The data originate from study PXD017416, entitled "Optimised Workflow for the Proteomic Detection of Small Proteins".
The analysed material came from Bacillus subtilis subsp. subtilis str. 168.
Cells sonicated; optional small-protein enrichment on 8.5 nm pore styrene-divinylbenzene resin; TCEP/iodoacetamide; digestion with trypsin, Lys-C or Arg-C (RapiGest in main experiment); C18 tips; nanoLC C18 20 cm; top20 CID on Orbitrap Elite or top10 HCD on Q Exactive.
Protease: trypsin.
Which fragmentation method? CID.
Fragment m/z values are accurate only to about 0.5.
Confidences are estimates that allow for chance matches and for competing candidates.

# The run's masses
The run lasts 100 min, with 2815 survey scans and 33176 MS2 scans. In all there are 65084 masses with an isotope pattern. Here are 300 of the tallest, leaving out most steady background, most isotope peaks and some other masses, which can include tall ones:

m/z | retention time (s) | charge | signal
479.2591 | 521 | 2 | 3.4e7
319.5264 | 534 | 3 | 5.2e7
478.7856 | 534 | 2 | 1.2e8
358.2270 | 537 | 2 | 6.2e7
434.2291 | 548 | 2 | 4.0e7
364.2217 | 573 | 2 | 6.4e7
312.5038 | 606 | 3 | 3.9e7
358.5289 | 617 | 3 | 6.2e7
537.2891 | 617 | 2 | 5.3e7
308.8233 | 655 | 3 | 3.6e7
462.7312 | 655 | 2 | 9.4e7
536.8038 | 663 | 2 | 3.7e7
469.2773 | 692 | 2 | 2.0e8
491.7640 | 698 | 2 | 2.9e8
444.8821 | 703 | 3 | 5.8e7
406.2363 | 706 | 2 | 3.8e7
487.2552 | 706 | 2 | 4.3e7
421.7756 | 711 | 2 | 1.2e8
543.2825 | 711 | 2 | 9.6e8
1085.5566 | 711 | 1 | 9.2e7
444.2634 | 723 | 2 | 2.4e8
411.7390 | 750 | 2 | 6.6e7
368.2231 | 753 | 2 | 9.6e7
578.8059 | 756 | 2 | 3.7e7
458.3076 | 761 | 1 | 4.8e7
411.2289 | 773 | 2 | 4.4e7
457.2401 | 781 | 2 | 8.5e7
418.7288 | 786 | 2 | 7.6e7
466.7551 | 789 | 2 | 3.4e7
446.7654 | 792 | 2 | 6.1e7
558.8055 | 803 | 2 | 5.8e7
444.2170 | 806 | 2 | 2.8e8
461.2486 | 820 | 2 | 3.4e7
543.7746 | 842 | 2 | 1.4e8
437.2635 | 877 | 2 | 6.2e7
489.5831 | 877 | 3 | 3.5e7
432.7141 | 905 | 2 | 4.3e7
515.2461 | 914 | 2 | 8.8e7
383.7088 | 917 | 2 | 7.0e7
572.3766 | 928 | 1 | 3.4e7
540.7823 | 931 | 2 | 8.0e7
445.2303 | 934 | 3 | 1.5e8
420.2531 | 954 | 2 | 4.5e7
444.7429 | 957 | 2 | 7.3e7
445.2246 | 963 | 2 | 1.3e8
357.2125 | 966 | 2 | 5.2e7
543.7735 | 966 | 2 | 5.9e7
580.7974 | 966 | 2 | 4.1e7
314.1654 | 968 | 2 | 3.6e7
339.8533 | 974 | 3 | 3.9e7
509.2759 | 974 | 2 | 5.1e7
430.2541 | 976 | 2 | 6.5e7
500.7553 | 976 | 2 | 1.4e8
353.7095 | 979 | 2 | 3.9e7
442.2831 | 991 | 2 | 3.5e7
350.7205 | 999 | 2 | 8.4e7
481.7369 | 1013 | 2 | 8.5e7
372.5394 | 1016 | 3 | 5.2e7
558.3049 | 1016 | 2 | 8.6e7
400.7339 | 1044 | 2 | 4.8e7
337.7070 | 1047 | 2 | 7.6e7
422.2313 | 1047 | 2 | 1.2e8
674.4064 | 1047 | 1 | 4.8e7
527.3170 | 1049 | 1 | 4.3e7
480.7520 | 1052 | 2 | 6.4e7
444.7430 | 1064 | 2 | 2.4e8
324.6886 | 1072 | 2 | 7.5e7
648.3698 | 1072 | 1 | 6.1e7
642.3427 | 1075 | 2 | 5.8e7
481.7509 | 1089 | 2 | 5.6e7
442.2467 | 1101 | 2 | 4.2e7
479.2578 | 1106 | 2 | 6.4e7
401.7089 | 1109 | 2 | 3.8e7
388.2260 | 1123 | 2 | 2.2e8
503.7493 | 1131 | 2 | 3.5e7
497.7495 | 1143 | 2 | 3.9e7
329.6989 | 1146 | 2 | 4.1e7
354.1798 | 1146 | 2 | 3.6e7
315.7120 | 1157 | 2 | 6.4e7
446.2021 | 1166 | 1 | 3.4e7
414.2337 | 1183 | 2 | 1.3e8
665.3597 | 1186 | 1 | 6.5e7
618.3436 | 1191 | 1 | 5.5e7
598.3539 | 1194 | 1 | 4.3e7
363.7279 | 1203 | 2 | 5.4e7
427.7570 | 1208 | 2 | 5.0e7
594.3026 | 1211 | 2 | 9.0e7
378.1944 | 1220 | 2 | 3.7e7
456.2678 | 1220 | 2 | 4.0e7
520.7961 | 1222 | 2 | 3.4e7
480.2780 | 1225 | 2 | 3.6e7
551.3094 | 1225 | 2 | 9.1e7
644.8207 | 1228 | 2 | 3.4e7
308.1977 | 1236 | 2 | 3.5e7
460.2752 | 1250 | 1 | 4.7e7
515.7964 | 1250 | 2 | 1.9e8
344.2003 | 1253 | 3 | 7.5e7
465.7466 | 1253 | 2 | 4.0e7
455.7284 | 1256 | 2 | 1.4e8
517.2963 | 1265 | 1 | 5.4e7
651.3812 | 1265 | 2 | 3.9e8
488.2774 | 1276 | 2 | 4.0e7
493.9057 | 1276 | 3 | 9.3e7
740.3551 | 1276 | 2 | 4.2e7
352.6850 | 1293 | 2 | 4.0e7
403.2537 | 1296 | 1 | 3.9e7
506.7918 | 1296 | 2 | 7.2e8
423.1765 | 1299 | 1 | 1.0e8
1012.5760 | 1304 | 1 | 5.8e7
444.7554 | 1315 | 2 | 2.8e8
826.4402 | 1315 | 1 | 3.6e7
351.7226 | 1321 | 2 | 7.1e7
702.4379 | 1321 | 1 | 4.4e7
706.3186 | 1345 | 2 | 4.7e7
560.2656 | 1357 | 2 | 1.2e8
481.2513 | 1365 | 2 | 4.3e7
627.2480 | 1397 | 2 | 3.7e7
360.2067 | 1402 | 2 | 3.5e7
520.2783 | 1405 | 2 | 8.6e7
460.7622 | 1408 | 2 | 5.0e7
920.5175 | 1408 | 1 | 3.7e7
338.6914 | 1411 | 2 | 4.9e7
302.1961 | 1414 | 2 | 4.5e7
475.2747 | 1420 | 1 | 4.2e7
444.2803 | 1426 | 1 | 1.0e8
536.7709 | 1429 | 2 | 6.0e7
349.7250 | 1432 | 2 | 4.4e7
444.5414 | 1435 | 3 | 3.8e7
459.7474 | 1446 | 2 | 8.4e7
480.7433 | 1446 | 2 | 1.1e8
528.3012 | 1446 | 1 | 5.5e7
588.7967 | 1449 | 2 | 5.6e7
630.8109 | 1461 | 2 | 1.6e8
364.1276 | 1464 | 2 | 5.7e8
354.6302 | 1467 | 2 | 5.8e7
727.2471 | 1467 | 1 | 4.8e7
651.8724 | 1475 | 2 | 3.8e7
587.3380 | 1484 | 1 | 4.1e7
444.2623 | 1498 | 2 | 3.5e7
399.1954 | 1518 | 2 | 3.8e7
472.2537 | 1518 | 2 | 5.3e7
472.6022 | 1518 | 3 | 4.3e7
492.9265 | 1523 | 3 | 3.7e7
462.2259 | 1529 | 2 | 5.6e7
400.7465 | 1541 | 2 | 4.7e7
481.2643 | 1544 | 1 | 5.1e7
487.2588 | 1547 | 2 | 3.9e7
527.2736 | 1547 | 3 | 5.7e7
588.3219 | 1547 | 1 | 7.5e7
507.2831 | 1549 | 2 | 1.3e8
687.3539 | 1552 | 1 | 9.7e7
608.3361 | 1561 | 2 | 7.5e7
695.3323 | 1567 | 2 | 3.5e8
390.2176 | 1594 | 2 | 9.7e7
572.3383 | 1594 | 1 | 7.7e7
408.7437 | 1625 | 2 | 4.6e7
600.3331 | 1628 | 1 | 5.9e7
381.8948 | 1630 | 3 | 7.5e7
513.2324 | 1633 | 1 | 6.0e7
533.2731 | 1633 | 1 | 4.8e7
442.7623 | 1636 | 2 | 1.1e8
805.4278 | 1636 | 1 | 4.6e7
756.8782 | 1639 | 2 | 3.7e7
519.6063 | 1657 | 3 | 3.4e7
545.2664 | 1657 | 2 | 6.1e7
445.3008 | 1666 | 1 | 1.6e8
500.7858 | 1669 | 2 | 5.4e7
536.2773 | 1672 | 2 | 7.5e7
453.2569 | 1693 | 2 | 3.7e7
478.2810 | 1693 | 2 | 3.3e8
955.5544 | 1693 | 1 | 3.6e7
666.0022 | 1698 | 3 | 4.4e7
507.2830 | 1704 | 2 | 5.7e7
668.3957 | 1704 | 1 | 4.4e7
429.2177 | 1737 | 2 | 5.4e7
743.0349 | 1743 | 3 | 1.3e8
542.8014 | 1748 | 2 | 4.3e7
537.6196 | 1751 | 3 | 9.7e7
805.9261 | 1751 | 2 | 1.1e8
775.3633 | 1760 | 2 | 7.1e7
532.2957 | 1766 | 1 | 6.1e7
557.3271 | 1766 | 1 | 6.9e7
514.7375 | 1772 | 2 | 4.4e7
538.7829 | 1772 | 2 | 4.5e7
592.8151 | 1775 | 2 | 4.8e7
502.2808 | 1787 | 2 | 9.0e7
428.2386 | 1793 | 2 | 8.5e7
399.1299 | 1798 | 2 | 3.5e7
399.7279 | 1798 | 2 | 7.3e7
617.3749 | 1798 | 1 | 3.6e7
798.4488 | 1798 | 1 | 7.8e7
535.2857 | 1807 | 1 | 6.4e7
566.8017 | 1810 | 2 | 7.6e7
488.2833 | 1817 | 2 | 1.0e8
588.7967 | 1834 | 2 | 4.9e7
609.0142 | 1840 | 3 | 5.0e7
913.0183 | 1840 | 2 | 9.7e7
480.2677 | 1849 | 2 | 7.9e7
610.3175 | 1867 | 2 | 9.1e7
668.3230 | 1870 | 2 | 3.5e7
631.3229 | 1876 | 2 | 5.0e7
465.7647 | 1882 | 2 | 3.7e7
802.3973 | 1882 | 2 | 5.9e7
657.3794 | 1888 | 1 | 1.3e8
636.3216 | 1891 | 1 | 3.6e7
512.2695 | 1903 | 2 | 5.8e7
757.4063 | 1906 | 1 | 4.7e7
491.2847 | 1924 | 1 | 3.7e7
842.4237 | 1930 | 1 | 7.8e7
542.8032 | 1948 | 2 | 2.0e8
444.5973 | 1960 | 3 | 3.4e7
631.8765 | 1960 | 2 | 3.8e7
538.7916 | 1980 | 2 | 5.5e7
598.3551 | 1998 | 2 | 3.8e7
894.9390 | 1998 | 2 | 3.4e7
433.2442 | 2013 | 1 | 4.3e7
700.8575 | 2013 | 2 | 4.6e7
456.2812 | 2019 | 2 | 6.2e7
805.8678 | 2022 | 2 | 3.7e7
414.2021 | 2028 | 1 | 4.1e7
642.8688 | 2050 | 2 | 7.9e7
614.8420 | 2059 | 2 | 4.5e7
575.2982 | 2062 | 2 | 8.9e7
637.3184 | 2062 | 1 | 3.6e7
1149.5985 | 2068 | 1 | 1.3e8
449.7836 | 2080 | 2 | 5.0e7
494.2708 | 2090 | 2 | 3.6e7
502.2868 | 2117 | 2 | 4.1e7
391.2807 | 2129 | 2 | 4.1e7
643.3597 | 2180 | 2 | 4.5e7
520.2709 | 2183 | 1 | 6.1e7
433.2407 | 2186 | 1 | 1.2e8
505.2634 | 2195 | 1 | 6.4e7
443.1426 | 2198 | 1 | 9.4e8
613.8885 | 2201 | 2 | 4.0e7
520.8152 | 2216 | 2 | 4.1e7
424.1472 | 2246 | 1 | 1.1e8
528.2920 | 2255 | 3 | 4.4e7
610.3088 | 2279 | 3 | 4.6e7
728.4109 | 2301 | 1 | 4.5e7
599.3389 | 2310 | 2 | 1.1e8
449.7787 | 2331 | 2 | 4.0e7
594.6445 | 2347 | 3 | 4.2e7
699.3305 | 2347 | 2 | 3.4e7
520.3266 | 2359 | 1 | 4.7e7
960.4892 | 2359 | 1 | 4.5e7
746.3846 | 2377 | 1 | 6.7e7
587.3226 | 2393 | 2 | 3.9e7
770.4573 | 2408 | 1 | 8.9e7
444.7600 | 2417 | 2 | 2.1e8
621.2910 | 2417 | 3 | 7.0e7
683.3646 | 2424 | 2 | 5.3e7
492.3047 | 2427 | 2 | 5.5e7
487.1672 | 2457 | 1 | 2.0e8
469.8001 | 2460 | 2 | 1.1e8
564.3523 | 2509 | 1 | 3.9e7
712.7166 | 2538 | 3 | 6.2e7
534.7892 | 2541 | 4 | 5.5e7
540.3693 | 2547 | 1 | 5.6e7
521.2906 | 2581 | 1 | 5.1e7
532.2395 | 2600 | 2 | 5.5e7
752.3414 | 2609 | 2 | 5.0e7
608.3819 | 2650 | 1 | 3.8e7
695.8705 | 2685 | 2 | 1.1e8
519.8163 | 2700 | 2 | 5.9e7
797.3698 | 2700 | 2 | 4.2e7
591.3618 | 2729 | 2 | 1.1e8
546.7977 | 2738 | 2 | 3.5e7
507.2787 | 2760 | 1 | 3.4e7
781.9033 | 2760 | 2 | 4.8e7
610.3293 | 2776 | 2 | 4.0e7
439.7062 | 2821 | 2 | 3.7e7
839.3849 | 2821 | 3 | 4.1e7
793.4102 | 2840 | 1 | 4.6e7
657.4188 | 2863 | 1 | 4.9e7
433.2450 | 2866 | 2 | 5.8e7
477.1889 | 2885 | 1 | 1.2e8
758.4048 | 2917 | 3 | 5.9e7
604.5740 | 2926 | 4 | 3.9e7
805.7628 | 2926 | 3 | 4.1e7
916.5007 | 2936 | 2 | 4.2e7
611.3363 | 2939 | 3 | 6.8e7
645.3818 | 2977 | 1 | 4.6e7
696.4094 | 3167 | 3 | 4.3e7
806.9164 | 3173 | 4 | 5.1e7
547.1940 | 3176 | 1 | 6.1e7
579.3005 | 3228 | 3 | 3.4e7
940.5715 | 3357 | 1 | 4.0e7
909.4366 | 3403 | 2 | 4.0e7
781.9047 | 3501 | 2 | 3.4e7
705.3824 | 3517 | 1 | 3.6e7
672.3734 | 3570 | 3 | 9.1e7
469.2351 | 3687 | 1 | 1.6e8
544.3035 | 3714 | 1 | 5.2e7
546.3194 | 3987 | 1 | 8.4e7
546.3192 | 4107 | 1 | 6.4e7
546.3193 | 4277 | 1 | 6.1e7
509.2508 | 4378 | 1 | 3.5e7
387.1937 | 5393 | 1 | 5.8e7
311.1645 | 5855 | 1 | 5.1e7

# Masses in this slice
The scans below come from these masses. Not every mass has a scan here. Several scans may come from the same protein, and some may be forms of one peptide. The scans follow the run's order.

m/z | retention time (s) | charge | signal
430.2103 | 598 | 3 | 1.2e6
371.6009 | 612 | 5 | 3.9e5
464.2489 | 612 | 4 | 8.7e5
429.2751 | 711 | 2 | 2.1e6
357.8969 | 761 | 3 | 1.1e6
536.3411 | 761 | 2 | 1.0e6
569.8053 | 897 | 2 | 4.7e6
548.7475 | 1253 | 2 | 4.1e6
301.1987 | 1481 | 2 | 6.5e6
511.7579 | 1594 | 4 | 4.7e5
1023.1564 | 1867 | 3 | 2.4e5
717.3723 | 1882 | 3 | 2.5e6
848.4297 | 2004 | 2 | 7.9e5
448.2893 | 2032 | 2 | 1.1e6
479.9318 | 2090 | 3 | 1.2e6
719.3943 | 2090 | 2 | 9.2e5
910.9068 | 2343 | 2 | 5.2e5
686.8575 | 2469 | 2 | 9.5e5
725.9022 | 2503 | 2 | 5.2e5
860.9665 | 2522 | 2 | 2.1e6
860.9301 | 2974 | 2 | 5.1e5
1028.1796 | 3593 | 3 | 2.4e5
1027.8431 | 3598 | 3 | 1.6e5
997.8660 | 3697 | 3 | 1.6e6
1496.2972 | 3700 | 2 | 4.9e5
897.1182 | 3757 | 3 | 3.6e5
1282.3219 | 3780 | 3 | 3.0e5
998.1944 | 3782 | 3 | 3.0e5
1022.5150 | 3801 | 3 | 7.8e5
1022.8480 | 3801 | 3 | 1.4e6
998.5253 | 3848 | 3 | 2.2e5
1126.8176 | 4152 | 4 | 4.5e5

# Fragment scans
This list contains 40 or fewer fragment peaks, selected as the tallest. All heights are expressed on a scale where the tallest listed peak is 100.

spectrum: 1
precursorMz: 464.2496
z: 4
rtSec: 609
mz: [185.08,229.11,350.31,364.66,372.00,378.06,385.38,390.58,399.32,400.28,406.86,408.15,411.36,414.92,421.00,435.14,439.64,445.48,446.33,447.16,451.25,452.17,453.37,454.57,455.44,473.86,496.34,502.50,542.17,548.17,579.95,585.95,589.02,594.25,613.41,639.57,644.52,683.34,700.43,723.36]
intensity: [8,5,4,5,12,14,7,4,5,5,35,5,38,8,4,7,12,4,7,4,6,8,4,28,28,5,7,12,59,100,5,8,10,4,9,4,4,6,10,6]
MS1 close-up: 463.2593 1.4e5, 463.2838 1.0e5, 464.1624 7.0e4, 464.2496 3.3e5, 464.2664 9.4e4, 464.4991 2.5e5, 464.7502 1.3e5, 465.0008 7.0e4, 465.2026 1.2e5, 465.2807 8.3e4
Candidate peptides: {"VIHDEEGKTTVSGTPKR": 0.99}
Protein: Fe(3+)-citrate-binding protein YfmC (yfmC, O34348)
Annotated peaks: a2 at 185.08 | b3 at 350.31 | y11^3+ at 378.06 | y3 at 400.28 | b13^3+ at 452.17 | b8^2+ at 454.57 | y9^2+ at 473.86 | y14^3+ at 502.50 | y15^3+ at 548.17 | y16^3+ at 585.95 | b5 at 594.25 | b6 at 723.36

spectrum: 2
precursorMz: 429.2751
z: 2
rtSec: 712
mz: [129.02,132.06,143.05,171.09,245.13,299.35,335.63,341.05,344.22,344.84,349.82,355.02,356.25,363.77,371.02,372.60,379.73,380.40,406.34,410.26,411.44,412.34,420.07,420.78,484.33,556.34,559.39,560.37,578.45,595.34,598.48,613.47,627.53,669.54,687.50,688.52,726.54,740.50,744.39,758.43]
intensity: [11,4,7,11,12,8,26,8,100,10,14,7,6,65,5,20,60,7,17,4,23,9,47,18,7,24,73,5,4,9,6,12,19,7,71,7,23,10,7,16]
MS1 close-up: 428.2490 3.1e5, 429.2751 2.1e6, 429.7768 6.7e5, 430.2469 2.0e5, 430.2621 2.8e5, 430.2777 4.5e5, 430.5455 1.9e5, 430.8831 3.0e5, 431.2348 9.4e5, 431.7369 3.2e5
Candidate peptides: no peptide assigned

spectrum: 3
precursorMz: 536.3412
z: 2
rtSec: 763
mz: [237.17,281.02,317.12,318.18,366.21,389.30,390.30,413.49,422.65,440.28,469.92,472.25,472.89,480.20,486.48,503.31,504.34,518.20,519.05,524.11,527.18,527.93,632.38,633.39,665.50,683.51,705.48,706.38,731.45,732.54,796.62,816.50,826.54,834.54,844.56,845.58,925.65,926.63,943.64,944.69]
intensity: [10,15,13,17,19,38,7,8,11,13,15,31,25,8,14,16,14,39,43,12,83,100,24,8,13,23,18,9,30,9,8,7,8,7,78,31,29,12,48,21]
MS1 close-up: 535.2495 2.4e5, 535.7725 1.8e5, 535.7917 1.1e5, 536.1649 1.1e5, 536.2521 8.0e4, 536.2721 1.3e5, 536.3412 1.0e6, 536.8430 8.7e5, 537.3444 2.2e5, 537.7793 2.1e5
Candidate peptides: {"KVLVKDLEK": 0.99}
Protein: Homoserine dehydrogenase (hom, P19582)
Annotated peaks: y6^2+ at 366.21 | y3 at 389.30 | y3 13C at 390.30 | b4 at 440.28 | y8^2+ at 472.25 | y4 at 504.34 | parent-18^2+ at 527.18 | y5 at 632.38 | y5 13C at 633.39 | b6-18 at 665.50 | b6 at 683.51 | y6 at 731.45 | y6 13C at 732.54 | b7 at 796.62 | y7-18 at 826.54 | y7 at 844.56 | y7 13C at 845.58 | b8 at 925.65 | y8 at 943.64 | y8 13C at 944.69

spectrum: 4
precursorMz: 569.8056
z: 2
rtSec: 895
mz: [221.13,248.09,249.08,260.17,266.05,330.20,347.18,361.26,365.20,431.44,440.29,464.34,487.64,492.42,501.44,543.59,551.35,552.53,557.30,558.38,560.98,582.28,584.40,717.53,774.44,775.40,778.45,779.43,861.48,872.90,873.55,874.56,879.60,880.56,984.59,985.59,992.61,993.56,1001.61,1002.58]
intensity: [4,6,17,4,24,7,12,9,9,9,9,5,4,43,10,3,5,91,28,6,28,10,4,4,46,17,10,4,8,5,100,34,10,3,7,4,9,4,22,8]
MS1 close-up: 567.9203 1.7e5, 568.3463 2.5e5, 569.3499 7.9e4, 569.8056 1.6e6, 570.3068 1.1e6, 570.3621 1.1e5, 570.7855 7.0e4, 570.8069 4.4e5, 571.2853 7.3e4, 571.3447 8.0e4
Candidate peptides: {"HQVGC(cam)PVTIK": 0.99}
Protein: Homoserine dehydrogenase (hom, P19582)
Annotated peaks: b2-18 at 248.09 | b2-17 at 249.08 | y2 at 260.17 | b2 at 266.05 | b3-18 at 347.18 | y3 at 361.26 | b3 at 365.20 | b8^2+ at 440.29 | y9-18^2+ at 492.42 | y9^2+ at 501.44 | y5 at 557.30 | y5 13C at 558.38 | parent-18^2+ at 560.98 | b5 at 582.28 | y6 at 717.53 | y7 at 774.44 | y7 13C at 775.40 | b7 at 778.45 | b7 13C at 779.43 | b8-18 at 861.48 | y8 at 873.55 | y8 13C at 874.56 | y9-17 at 984.59 | y9-17 13C at 985.59 | b9 at 992.61 | b9 13C at 993.56 | y9 at 1001.61 | y9 13C at 1002.58

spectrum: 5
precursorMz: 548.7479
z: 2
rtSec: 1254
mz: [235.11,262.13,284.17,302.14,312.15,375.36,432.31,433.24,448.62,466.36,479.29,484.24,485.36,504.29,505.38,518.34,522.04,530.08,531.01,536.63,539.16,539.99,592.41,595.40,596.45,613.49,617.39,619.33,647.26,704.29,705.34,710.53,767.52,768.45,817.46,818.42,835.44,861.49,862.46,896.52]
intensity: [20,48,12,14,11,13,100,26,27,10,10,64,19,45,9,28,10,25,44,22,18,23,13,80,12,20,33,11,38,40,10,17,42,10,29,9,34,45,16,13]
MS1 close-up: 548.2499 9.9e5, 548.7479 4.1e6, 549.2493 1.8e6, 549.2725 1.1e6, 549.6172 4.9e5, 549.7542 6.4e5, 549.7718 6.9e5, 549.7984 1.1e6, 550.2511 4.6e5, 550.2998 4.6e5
Candidate peptides: {"EAEGDYGLSR": 0.99}
Protein: Putative pre-16S rRNA nuclease (yrrK, O34634)
Annotated peaks: y2 at 262.13 | a3 at 302.14 | b3-18 at 312.15 | y3 at 375.36 | y4 at 432.31 | y4 13C at 433.24 | y9^2+ or b5-18 at 484.24 | parent-18^2+ at 539.99 | y5 at 595.40 | y5 13C at 596.45 | b6-18 at 647.26 | b7-18 at 704.29 | b7-18 13C at 705.34 | y6 at 710.53 | y7 at 767.52 | y7 13C at 768.45 | b8-18 at 817.46 | b8-18 13C at 818.42 | b8 at 835.44 | y8 at 896.52

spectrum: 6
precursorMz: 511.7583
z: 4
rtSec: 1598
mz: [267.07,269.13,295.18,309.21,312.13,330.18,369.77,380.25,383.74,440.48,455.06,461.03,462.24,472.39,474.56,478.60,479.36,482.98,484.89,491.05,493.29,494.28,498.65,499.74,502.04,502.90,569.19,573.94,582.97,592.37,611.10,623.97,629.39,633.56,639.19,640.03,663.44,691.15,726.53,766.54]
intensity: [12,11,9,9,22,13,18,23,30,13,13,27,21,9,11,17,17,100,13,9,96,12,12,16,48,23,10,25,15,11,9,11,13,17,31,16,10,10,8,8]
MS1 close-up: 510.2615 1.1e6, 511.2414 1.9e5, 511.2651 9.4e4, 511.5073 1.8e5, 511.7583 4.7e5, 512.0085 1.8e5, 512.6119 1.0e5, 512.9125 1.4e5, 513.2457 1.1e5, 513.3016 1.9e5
Candidate peptides: {"DERVEHLEEKDAIQGFK as its M+1 isotope": 0.99}
Protein: Acetoin:2,6-dichlorophenolindophenol oxidoreductase subunit alpha (acoA, O31404)
Annotated peaks: b6^2+ at 383.74 | b7^2+ at 440.48 | y4 at 479.36 | b9^2+ at 569.19 | y10^2+ at 582.97 | y5 at 592.37 | b5 at 629.39 | b10^2+ at 633.56 | y11^2+ at 639.19 | y6 at 663.44 | b11^2+ at 691.15 | b12^2+ at 726.53 | b6 at 766.54

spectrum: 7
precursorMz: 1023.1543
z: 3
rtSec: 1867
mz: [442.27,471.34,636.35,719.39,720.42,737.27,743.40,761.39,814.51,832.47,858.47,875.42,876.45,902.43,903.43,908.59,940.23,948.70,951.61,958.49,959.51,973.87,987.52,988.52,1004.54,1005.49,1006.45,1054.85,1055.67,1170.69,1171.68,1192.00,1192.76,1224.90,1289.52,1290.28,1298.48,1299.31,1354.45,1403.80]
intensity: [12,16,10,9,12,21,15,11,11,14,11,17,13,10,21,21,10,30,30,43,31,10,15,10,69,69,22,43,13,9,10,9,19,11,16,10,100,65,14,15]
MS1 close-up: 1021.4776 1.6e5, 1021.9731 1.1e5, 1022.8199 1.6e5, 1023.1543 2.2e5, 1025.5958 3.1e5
Candidate peptides: {"ITKQ(deam)PDMETFPVDKAGHPDPQDIEDNK as its M+1 isotope": 0.35, "ITKQPDMETFPVDKAGHPDPQ(deam)DIEDNK as its M+1 isotope": 0.30}
Protein: Uncharacterized protein YbyB (ybyB, O31441), if the peptide is right
Annotated peaks (best match): b13-18^2+ at 743.40 | b17-18^2+ at 940.23 | y25^3+ at 951.61 | y8 at 958.49 | y8 13C at 959.51 | b19^2+ at 1054.85 | y10 at 1170.69 | y21^2+ at 1192.00 | b22^2+ at 1224.90 | y23^2+ at 1298.48 | b25^2+ at 1403.80

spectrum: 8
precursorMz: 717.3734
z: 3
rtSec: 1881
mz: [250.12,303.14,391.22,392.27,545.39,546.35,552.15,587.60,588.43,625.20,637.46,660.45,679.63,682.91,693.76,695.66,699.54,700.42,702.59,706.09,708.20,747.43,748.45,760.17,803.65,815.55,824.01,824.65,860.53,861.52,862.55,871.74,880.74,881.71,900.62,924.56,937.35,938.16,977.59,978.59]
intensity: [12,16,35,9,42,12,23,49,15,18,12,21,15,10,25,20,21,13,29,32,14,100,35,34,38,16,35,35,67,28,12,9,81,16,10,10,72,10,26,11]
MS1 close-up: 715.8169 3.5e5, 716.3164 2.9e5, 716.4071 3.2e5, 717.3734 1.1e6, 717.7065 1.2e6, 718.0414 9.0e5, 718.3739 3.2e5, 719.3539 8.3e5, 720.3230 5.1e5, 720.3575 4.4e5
Candidate peptides: {"NYLLKETDANKLSDIEQR": 0.99}
Protein: Acetoin:2,6-dichlorophenolindophenol oxidoreductase subunit alpha (acoA, O31404)
Annotated peaks: a2 at 250.12 | y2 at 303.14 | b3 at 391.22 | b3 13C at 392.27 | y4 at 545.39 | y4 13C at 546.35 | y9^2+ at 552.15 | y10^2+ at 587.60 | y16^3+ at 625.20 | y5 at 660.45 | y17^3+ at 679.63 | y12^2+ at 695.66 | b12^2+ at 702.59 | y6 at 747.43 | y6 13C at 748.45 | y13^2+ at 760.17 | b14^2+ at 803.65 | y14^2+ at 824.01 | y7 at 860.53 | y7 13C at 861.52 | y15-18^2+ at 871.74 | y15^2+ at 880.74 | b16^2+ at 924.56 | y16^2+ at 937.35 | b8 at 977.59 | b8 13C at 978.59

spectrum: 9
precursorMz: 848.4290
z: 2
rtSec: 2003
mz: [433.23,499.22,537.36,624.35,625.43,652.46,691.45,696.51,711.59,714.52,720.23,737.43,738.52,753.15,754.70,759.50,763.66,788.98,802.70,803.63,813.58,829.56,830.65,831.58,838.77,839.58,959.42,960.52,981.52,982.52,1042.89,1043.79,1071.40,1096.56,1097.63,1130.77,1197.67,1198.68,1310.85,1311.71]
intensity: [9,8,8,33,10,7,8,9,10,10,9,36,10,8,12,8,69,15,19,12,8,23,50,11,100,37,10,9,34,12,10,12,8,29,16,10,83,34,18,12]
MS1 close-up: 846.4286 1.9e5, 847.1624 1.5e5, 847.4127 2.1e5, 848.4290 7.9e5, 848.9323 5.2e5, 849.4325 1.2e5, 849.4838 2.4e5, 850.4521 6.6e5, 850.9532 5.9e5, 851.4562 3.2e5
Candidate peptides: {"GISQITDEDISFSKR": 0.99}
Protein: Homoserine dehydrogenase (hom, P19582)
Annotated peaks: b5 at 499.22 | y4 at 537.36 | y5 at 624.35 | y5 13C at 625.43 | y6 at 737.43 | y6 13C at 738.52 | y13^2+ at 763.66 | b9 at 959.42 | y8 at 981.52 | y8 13C at 982.52 | y9 at 1096.56 | y9 13C at 1097.63 | y10 at 1197.67 | y10 13C at 1198.68

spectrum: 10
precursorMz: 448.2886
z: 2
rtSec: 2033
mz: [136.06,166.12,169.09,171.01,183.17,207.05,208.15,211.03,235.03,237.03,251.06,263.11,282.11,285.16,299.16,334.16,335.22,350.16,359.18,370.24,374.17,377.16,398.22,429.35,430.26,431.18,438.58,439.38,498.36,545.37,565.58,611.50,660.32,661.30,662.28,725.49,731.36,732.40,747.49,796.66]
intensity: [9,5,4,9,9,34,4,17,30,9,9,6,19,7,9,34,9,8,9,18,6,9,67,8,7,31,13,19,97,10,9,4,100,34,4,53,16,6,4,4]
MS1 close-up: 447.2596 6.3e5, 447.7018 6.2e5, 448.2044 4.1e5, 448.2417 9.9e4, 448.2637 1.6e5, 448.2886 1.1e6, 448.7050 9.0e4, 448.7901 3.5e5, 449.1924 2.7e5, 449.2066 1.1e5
Candidate peptides: {"VAGGIPILR": 0.99}
Protein: Homoserine dehydrogenase (hom, P19582)
Annotated peaks: b2 at 171.01 | b4 at 285.16 | a5 at 370.24 | b5 at 398.22 | parent-18^2+ at 439.38 | y4 at 498.36 | y5 at 611.50 | y7 at 725.49 | y8 at 796.66

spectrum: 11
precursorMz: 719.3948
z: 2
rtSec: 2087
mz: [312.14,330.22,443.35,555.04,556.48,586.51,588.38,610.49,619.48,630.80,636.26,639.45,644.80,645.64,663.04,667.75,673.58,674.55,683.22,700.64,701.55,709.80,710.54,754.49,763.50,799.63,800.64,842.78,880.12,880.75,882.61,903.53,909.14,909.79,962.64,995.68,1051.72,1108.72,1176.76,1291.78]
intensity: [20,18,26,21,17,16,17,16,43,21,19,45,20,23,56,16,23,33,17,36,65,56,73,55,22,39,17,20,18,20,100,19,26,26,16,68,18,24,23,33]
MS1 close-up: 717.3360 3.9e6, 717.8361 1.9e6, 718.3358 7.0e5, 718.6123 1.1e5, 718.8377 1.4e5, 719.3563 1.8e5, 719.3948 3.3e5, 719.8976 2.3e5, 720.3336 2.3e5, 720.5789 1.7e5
Candidate peptides: {"LSELIKDYTIDK": 0.99}
Protein: Putative pre-16S rRNA nuclease (yrrK, O34634)
Annotated peaks: b3-18 at 312.14 | b3 at 330.22 | b4 at 443.35 | y9^2+ at 555.04 | b5 at 556.48 | y10-18^2+ at 610.49 | y10^2+ at 619.48 | y5 at 639.45 | y11^2+ at 663.04 | parent-18^2+ at 710.54 | y6 at 754.49 | b7 at 799.63 | b7 13C at 800.64 | y7 at 882.61 | b8 at 962.64 | y8 at 995.68 | y9 at 1108.72 | b10 at 1176.76 | b11 at 1291.78

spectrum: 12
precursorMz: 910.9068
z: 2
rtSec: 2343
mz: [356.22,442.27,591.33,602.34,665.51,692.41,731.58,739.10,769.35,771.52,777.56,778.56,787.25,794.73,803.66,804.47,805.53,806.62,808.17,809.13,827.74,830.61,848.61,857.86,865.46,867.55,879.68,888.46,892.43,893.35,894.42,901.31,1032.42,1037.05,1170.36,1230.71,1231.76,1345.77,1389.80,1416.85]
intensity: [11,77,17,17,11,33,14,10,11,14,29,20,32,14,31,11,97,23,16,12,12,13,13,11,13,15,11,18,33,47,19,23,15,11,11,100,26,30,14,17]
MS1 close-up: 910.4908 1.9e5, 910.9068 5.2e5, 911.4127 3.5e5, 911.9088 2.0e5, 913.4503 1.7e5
Candidate peptides: {"GFAEADPTSDVEGLDAAR": 0.90}
Protein: Homoserine dehydrogenase (hom, P19582)
Annotated peaks: b6 at 591.33 | y6 at 602.34 | y7 at 731.58 | b8-18 at 771.52 | y8 at 830.61 | y10 at 1032.42 | y12 at 1230.71 | y12 13C at 1231.76 | y13 at 1345.77 | b14 at 1389.80 | y14 at 1416.85

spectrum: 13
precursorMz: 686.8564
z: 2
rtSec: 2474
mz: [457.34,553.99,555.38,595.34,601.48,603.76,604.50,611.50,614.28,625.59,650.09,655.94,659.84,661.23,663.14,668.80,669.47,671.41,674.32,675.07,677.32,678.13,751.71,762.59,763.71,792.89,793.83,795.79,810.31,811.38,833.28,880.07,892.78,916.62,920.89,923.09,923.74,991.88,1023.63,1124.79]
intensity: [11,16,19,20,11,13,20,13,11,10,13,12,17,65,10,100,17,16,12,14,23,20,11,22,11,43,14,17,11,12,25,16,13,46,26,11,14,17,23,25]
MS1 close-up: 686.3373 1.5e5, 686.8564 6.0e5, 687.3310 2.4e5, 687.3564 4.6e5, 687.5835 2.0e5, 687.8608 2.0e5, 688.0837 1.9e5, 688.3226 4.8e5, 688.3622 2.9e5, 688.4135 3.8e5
Candidate peptides: {"EVDLPKEVLTTE": 0.40}
Protein: Homoserine dehydrogenase (hom, P19582), if the peptide is right
Annotated peaks: b4 at 457.34 | b7 at 811.38 | y8 at 916.62 | b9 at 1023.63 | b10 at 1124.79

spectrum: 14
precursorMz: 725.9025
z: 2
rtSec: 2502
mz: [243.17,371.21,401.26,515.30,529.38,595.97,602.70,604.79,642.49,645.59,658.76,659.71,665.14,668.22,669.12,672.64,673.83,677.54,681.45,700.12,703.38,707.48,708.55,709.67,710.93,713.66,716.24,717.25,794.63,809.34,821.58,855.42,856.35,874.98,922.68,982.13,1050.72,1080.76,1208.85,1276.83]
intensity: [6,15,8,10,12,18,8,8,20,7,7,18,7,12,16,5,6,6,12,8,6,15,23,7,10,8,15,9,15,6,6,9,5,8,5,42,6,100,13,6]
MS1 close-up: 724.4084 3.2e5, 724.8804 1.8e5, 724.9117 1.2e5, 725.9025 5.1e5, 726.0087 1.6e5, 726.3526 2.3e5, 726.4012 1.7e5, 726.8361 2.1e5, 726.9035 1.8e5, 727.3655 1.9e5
Candidate peptides: {"NQQPQNVLQLLR": 0.99}
Protein: Flagellin (hag, P02968) (or a close relative)
Annotated peaks: b2 at 243.17 | b3 at 371.21 | y3 at 401.26 | y4 at 529.38 | y10^2+ at 604.79 | y5 at 642.49 | y11^2+ at 669.12 | b7 at 809.34 | y7 at 855.42 | y7 13C at 856.35 | b8 at 922.68 | b9 at 1050.72 | y9 at 1080.76 | y10 at 1208.85 | b11 at 1276.83

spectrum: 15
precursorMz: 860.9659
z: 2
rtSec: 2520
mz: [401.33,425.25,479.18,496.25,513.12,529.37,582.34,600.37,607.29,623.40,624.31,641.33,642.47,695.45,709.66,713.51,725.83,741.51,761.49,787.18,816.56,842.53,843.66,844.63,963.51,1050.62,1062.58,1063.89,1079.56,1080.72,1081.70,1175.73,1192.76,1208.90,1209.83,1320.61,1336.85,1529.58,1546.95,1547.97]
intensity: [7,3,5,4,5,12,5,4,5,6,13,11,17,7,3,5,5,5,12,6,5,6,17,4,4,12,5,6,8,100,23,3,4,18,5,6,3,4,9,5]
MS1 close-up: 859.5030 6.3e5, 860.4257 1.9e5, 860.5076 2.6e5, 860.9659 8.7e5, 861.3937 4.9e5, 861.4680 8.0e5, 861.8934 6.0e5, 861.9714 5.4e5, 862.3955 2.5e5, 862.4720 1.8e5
Compared with scan 14, the neutral mass is about 270.13 Da heavier. Shared peaks include scan 14's y3, y4, y5, y9 and y10. Shifted by that mass: that scan's b3 to 641.33 (b6 here), b7 to 1079.56 (b10 here), b8 to 1192.76 (b11 here), b9 to 1320.61 (b12 here), b11 to 1546.95 (b14 here).
Candidate peptides: {"AQANQQPQNVLQLLR": 0.90}
Protein: Flagellin (hag, P02968) (or a close relative)
Annotated peaks: y3 at 401.33 | b5-17 at 496.25 | y4 at 529.37 | b6-18 at 623.40 | b6-17 at 624.31 | b6 at 641.33 | y5 at 642.47 | y6 at 741.51 | y13^2+ at 761.49 | b9-17 at 963.51 | b10 at 1079.56 | y9 at 1080.72 | y9 13C at 1081.70 | b11-17 at 1175.73 | b11 at 1192.76 | y10 at 1208.90 | y10 13C at 1209.83 | b12 at 1320.61 | y11 at 1336.85 | b14 at 1546.95 | b14 13C at 1547.97

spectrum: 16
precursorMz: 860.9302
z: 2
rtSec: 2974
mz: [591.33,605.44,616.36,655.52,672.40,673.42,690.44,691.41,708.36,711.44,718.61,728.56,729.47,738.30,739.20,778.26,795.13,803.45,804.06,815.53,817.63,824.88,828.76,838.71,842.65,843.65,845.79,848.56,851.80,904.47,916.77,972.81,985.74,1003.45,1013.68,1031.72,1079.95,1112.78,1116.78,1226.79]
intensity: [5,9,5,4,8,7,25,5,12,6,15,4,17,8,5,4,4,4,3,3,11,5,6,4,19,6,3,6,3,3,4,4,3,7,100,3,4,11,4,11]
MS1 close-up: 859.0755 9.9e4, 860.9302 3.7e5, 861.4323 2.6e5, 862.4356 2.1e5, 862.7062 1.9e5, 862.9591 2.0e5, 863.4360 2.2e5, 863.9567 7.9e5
Candidate peptides: {"ETTYNVPVVLWDER": 0.99}
Protein: Putative pre-16S rRNA nuclease (yrrK, O34634)
Annotated peaks: b5-18 at 591.33 | y4 at 605.44 | b6-18 at 690.44 | b6 at 708.36 | y5 at 718.61 | y6 at 817.63 | b8 at 904.47 | y7 at 916.77 | b9-18 at 985.74 | y8 at 1013.68 | y9 at 1112.78 | b10 at 1116.78 | y10 at 1226.79

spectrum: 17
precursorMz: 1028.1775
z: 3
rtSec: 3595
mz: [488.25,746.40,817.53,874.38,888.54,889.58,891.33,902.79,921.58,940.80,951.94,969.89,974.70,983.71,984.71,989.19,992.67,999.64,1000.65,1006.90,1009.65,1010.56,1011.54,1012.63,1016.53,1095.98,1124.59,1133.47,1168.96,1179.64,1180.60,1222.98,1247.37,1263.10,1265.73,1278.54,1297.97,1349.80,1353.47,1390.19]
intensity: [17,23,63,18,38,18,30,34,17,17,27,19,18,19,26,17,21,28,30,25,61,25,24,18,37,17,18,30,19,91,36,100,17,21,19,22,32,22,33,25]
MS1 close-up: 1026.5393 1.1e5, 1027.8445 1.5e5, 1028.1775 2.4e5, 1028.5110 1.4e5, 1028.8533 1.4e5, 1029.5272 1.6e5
Candidate peptides: {"AAAYNM(ox)PGVTVDGKDILAVYQAAEEAIER as its M+1 isotope": 0.85}
Protein: Acetoin:2,6-dichlorophenolindophenol oxidoreductase subunit alpha (acoA, O31404)
Annotated peaks: y4 at 488.25 | y6 at 746.40 | y7 at 817.53 | b9-17 at 874.38 | y8 at 888.54 | y8 13C at 889.58 | b9 at 891.33 | b18^2+ or y25^3+ at 902.79 | b19^2+ at 951.94 | b10 at 992.67 | y9 at 1016.53 | y20^2+ at 1095.98 | b22^2+ at 1133.47 | b23^2+ at 1168.96 | y10 at 1179.64 | y10 13C at 1180.60 | y23^2+ at 1222.98 | y11 at 1278.54 | b25^2+ at 1297.97 | y12 at 1349.80 | y25^2+ at 1353.47

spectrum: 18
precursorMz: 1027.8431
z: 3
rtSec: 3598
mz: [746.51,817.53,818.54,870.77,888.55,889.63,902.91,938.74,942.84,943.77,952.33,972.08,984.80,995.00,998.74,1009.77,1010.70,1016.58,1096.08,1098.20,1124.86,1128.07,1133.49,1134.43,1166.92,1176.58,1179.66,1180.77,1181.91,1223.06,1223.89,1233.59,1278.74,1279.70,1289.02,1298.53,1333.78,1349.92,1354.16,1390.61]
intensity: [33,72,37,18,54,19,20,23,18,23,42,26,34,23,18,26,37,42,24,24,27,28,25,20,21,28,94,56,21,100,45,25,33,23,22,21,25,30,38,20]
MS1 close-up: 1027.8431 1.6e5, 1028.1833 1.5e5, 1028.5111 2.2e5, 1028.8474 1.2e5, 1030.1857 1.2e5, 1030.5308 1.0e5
Candidate peptides: {"AAAYNM(ox)PGVTVDGKDILAVYQAAEEAIER": 0.90}
Protein: Acetoin:2,6-dichlorophenolindophenol oxidoreductase subunit alpha (acoA, O31404)
Annotated peaks: y6 at 746.51 | y7 at 817.53 | y7 13C at 818.54 | y8 at 888.55 | y8 13C at 889.63 | b18^2+ or y25^3+ at 902.91 | y17^2+ at 938.74 | b19^2+ at 952.33 | y9 at 1016.58 | y20^2+ at 1096.08 | b22^2+ at 1133.49 | y10 at 1179.66 | y10 13C at 1180.77 | y23^2+ at 1223.06 | b24^2+ at 1233.59 | y11 at 1278.74 | y11 13C at 1279.70

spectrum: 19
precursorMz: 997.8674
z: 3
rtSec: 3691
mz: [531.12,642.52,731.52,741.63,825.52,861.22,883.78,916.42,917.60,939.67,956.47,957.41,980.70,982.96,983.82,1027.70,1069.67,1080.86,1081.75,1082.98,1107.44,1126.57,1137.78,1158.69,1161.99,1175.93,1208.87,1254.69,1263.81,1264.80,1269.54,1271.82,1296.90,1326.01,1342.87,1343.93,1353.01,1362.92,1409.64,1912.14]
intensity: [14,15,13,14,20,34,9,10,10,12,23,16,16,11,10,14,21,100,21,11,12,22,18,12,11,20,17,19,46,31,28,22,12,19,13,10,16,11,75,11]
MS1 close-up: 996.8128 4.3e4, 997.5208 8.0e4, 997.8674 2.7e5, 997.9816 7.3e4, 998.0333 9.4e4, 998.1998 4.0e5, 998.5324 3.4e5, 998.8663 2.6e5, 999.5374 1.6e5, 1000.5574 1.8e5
Compared with scan 15, this peptide measures about 1270.66 Da heavier. Recurring here: scan 15's y6, y9 and y10. Moved by the same mass: that scan's b6 to 1912.14 (b18 here).
Candidate peptides: {"NNILSQASQAMLAQANQQPQNVLQLLR": 0.99}
Protein: Flagellin (hag, P02968)
Annotated peaks: y5 or a6 at 642.52 | y6 at 741.63 | y14^2+ at 825.52 | y15^2+ at 861.22 | b17-18^2+ at 883.78 | b9-17 at 939.67 | b18^2+ or b9 at 956.47 | b10 at 1027.70 | y9 at 1080.86 | y9 13C at 1081.75 | b11 at 1158.69 | y21^2+ at 1161.99 | b22^2+ at 1175.93 | y10 at 1208.87 | b12-17 at 1254.69 | y23^2+ at 1269.54 | b12 at 1271.82 | y24^2+ at 1326.01 | b13 at 1342.87 | b13 13C at 1343.93 | b25^2+ at 1353.01 | b26^2+ at 1409.64 | b18 at 1912.14

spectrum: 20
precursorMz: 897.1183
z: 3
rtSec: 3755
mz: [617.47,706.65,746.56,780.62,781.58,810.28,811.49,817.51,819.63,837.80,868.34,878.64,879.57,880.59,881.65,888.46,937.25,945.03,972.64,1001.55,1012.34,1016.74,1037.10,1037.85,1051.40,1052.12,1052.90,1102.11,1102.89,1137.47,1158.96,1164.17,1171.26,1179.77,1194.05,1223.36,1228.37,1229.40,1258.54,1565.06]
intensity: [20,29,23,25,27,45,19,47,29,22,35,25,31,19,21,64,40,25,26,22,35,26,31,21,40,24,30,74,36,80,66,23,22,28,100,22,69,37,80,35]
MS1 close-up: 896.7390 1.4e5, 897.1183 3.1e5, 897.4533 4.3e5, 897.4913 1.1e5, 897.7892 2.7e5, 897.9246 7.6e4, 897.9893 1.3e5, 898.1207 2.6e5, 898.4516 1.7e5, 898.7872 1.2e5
Against scan 18, this peptide measures about 392.17 Da lighter. Shared peaks include that scan's y6, y7, y8, y9 and y10. Moved by the same mass, divided by the ion's charge: scan 18's b22^2+ to 937.25 (b18^2+ here), b24^2+ to 1037.10 (b20^2+ here).
Candidate peptides: {"NMPGVTVDGKDILAVYQAAEEAIER": 0.90}
Protein: Acetoin:2,6-dichlorophenolindophenol oxidoreductase subunit alpha (acoA, O31404)
Annotated peaks: y5 at 617.47 | b14^2+ at 706.65 | y6 at 746.56 | y7 at 817.51 | b16^2+ at 837.80 | y8 at 888.46 | b18^2+ at 937.25 | b19^2+ at 972.64 | y9 at 1016.74 | b20^2+ at 1037.10 | b22^2+ at 1137.47 | y10 at 1179.77 | b23^2+ at 1194.05 | b24^2+ at 1258.54

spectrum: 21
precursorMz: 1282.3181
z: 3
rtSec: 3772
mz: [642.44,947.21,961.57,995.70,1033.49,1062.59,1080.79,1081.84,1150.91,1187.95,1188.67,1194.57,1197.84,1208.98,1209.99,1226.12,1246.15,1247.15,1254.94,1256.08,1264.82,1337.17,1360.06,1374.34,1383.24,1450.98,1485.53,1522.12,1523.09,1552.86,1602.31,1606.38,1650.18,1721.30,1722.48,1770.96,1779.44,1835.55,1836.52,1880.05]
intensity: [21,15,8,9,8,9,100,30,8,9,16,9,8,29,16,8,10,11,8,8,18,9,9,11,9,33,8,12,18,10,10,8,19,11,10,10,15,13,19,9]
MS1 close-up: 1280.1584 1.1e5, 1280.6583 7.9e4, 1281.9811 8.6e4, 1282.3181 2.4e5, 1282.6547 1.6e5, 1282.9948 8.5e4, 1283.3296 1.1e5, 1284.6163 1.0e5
Candidate peptides: {"EMSEFTKNNILSQASQAMLAQANQQPQNVLQLLR as its M+1 isotope": 0.25, "EMSEFTKNNILSQASQ(deam)AMLAQANQQPQNVLQLLR": 0.15, "EMSEFTKNNILSQASQAMLAQ(deam)ANQQPQNVLQLLR": 0.15, "EMSEFTKNNILSQ(deam)ASQAMLAQANQQPQNVLQLLR": 0.15}
Protein: Flagellin (hag, P02968), if the peptide is right
Annotated peaks (best match): y5 at 642.44 | y9 at 1080.79 | b10 at 1194.57 | b22^2+ at 1197.84 | y10 at 1208.98 | y10 13C at 1209.99 | y22^2+ at 1226.12 | b23^2+ at 1254.94 | y11 at 1337.17 | y12 at 1450.98 | y13 at 1522.12 | b13 at 1523.09 | y14 at 1650.18 | y15 at 1721.30 | y15 13C at 1722.48 | b33^2+ at 1835.55 | b17 at 1880.05

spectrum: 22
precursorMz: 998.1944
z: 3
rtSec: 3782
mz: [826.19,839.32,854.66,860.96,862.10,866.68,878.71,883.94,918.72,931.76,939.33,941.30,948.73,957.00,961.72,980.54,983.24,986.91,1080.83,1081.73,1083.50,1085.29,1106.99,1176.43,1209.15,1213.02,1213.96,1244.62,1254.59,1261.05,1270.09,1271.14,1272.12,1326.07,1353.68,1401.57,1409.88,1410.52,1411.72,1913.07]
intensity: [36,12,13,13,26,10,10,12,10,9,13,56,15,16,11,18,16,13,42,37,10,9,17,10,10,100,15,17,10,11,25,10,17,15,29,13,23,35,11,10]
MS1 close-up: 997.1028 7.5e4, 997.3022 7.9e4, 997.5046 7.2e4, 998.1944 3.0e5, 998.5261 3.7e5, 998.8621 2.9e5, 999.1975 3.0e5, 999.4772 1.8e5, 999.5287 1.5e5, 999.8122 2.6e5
Candidate peptides: {"NNILSQASQAMLAQAN(deam)QQPQNVLQLLR": 0.30, "NNILSQASQAMLAQANQ(deam)QPQNVLQLLR": 0.25, "NNILSQASQAMLAQ(deam)ANQQPQNVLQLLR": 0.15, "NNILSQASQAMLAQANQQ(deam)PQNVLQLLR": 0.05}
The peaks do not settle the modification site.
Protein: Flagellin (hag, P02968), if the peptide is right
Annotated peaks (best match): y14^2+ at 826.19 | b18^2+ at 957.00 | y9 at 1080.83 | y19^2+ at 1083.50 | b22^2+ at 1176.43 | y23^2+ at 1270.09 | b25^2+ at 1353.68 | b26^2+ at 1409.88 | b18 at 1913.07

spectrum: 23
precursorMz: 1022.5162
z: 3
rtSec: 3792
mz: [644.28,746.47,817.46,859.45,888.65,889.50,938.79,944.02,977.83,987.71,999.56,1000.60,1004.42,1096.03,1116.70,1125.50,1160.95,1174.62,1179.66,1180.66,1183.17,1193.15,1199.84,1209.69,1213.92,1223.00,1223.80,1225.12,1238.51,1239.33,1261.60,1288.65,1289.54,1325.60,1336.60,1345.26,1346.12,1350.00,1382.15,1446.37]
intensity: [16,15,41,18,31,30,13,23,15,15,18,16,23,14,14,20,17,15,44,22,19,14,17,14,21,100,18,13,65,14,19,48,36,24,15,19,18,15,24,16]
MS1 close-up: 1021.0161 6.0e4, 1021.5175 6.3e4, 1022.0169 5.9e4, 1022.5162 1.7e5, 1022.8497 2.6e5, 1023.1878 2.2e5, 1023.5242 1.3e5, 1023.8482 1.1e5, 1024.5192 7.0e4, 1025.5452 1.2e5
Relative to scan 18, the neutral mass is about 15.98 Da lighter. Recurring here: scan 18's y6, y7, y8, y10, y17^2+, y20^2+ and y23^2+. Shifted by that mass, divided by the ion's charge: that scan's b19^2+ to 944.02, b22^2+ to 1125.50, b24^2+ to 1225.12.
Candidate peptides: {"AAAYNMPGVTVDGKDILAVYQAAEEAIER": 0.99}
Protein: Acetoin:2,6-dichlorophenolindophenol oxidoreductase subunit alpha (acoA, O31404)
Annotated peaks: y6 at 746.47 | y7 at 817.46 | y8 at 888.65 | y17^2+ at 938.79 | b19^2+ at 944.02 | y9-17 at 999.56 | y20^2+ at 1096.03 | b22^2+ at 1125.50 | b23^2+ at 1160.95 | y10 at 1179.66 | y10 13C at 1180.66 | y23-18^2+ at 1213.92 | y23^2+ at 1223.00 | b24^2+ at 1225.12 | y11-17 at 1261.60 | y24^2+ at 1288.65 | b26^2+ at 1325.60 | y25^2+ at 1345.26 | b27^2+ at 1382.15 | b28^2+ at 1446.37

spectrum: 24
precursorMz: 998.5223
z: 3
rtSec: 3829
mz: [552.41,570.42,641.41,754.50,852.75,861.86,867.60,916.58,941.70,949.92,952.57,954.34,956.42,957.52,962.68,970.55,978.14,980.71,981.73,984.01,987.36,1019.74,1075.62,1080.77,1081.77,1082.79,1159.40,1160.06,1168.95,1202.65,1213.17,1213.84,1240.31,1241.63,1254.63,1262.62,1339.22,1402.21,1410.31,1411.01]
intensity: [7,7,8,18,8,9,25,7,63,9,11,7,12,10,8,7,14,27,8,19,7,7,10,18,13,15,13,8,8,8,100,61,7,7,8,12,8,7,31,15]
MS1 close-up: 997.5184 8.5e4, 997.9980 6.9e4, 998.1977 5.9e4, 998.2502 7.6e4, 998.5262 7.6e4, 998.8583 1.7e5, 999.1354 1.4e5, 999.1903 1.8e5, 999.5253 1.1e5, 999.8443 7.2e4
Candidate peptides: unidentified

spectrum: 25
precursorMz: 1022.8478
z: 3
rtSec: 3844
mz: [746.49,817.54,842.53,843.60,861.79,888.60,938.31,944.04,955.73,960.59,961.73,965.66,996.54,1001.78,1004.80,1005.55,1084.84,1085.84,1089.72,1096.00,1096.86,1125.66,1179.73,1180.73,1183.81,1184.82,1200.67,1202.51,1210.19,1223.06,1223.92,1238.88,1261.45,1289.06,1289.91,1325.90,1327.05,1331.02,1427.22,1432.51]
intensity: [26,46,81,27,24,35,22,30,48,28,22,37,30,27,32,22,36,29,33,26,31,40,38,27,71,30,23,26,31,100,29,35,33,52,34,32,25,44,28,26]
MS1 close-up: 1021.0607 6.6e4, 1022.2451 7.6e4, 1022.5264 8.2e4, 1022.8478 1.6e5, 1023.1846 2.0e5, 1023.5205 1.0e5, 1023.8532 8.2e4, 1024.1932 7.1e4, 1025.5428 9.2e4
Candidate peptides: {"AAAYNMPGVTVDGKDILAVYQAAEEAIER as its M+1 isotope": 0.45, "AAAYNMPGVTVDGKDILAVYQ(deam)AAEEAIER": 0.25, "AAAYN(deam)MPGVTVDGKDILAVYQAAEEAIER": 0.05}
Protein: Acetoin:2,6-dichlorophenolindophenol oxidoreductase subunit alpha (acoA, O31404), if the peptide is right
Annotated peaks (best match): y6 at 746.49 | y7 at 817.54 | y8 at 888.60 | b19^2+ at 944.04 | b21^2+ at 1089.72 | y20^2+ at 1096.00 | y10 at 1179.73 | y10 13C at 1180.73 | y23^2+ at 1223.06

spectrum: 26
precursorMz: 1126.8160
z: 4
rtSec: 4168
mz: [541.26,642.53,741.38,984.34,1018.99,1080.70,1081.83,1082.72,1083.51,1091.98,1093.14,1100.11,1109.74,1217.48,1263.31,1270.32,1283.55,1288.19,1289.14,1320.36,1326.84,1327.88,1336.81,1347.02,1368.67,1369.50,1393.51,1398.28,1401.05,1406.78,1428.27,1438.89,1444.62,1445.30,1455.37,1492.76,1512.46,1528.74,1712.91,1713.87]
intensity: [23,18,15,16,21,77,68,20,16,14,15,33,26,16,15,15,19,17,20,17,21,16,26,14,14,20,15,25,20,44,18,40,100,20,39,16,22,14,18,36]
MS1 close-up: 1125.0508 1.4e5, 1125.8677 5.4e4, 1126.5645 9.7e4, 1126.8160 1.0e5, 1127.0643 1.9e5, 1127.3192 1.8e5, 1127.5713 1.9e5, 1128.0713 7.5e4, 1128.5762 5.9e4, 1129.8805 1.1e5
Candidate peptides: {"DVDMAKEMSEFTKNN(deam)ILSQASQAMLAQANQQPQNVLQLLR": 0.25, "DVDMAKEMSEFTKN(deam)NILSQASQAMLAQANQQPQNVLQLLR": 0.25, "DVDMAKEMSEFTKNNILSQ(deam)ASQAMLAQANQQPQNVLQLLR": 0.10}
The peaks do not settle the modification site.
Protein: Flagellin (hag, P02968), if the peptide is right
Annotated peaks (best match): y5 or b11^2+ at 642.53 | y9 at 1080.70 | b19^2+ at 1091.98 | b33^3+ or y22-17^2+ at 1217.48 | b11 at 1283.55 | y11 at 1336.81 | b37^3+ at 1368.67 | b38^3+ at 1406.78 | b26^2+ at 1428.27 | b31^2+ at 1712.91

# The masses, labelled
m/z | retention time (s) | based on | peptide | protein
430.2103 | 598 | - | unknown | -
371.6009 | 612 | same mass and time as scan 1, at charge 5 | VIHDEEGKTTVSGTPKR | yfmC
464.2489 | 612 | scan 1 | VIHDEEGKTTVSGTPKR | yfmC
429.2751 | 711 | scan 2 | unknown | -
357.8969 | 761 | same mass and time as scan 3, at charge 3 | KVLVKDLEK | hom
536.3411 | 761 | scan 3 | KVLVKDLEK | hom
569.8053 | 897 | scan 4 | HQVGC(cam)PVTIK | hom
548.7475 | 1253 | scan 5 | EAEGDYGLSR | yrrK
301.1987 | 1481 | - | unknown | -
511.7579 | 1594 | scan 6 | DERVEHLEEKDAIQGFK as its M+1 isotope | acoA
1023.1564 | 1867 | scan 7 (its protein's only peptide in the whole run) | ITKQ(deam)PDMETFPVDKAGHPDPQDIEDNK as its M+1 isotope (only a guess) | ybyB, if the peptide is right (rests on one peptide)
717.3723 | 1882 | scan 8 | NYLLKETDANKLSDIEQR | acoA
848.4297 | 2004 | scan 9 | GISQITDEDISFSKR | hom
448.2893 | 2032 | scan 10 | VAGGIPILR | hom
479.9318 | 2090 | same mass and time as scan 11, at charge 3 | LSELIKDYTIDK | yrrK
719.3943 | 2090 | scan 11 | LSELIKDYTIDK | yrrK
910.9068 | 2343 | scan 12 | GFAEADPTSDVEGLDAAR | hom
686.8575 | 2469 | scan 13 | EVDLPKEVLTTE (only a guess) | hom, if the peptide is right
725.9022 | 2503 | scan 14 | NQQPQNVLQLLR | hag (or a close relative)
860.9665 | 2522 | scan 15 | AQANQQPQNVLQLLR | hag (or a close relative)
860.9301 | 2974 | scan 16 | ETTYNVPVVLWDER | yrrK
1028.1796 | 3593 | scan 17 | AAAYNM(ox)PGVTVDGKDILAVYQAAEEAIER as its M+1 isotope | acoA
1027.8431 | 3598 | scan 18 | AAAYNM(ox)PGVTVDGKDILAVYQAAEEAIER | acoA
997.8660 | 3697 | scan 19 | NNILSQASQAMLAQANQQPQNVLQLLR | hag
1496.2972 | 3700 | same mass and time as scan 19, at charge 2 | NNILSQASQAMLAQANQQPQNVLQLLR | hag
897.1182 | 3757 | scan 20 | NMPGVTVDGKDILAVYQAAEEAIER | acoA
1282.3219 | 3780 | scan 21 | EMSEFTKNNILSQASQAMLAQANQQPQNVLQLLR as its M+1 isotope (only a guess) | hag, if the peptide is right
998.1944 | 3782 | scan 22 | NNILSQASQAMLAQAN(deam)QQPQNVLQLLR (only a guess) | hag, if the peptide is right
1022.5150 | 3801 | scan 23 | AAAYNMPGVTVDGKDILAVYQAAEEAIER | acoA
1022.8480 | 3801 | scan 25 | AAAYNMPGVTVDGKDILAVYQAAEEAIER as its M+1 isotope (only a guess) | acoA, if the peptide is right
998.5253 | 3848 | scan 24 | unknown | -
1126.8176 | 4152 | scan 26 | DVDMAKEMSEFTKNN(deam)ILSQASQAMLAQANQQPQNVLQLLR (only a guess) | hag, if the peptide is right

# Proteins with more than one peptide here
- Scans 3, 4, 9, 10 and 12: 5 peptides of Homoserine dehydrogenase (hom, P19582). These scans cover residues 31-49, 132-140, 187-204 and 227-241 of its 433 residues. Scan 13 may belong here too.
- Scans 5, 11 and 16: 3 peptides of Putative pre-16S rRNA nuclease (yrrK, O34634). These scans cover residues 35-56 and 84-97 of its 138 residues.
- Scans 6, 8, 17, 18, 20 and 23: 4 peptides of Acetoin:2,6-dichlorophenolindophenol oxidoreductase subunit alpha (acoA, O31404). These scans cover residues 203-231 and 263-297 of its 333 residues. Scan 25 may belong here too.
- Scans 14, 15 and 19: 3 peptides of Flagellin (hag, P02968). These scans cover residues 278-304 of its 304 residues. 2 of the peptides could also come from a close relative. Scans 21, 22 and 26 may belong here too.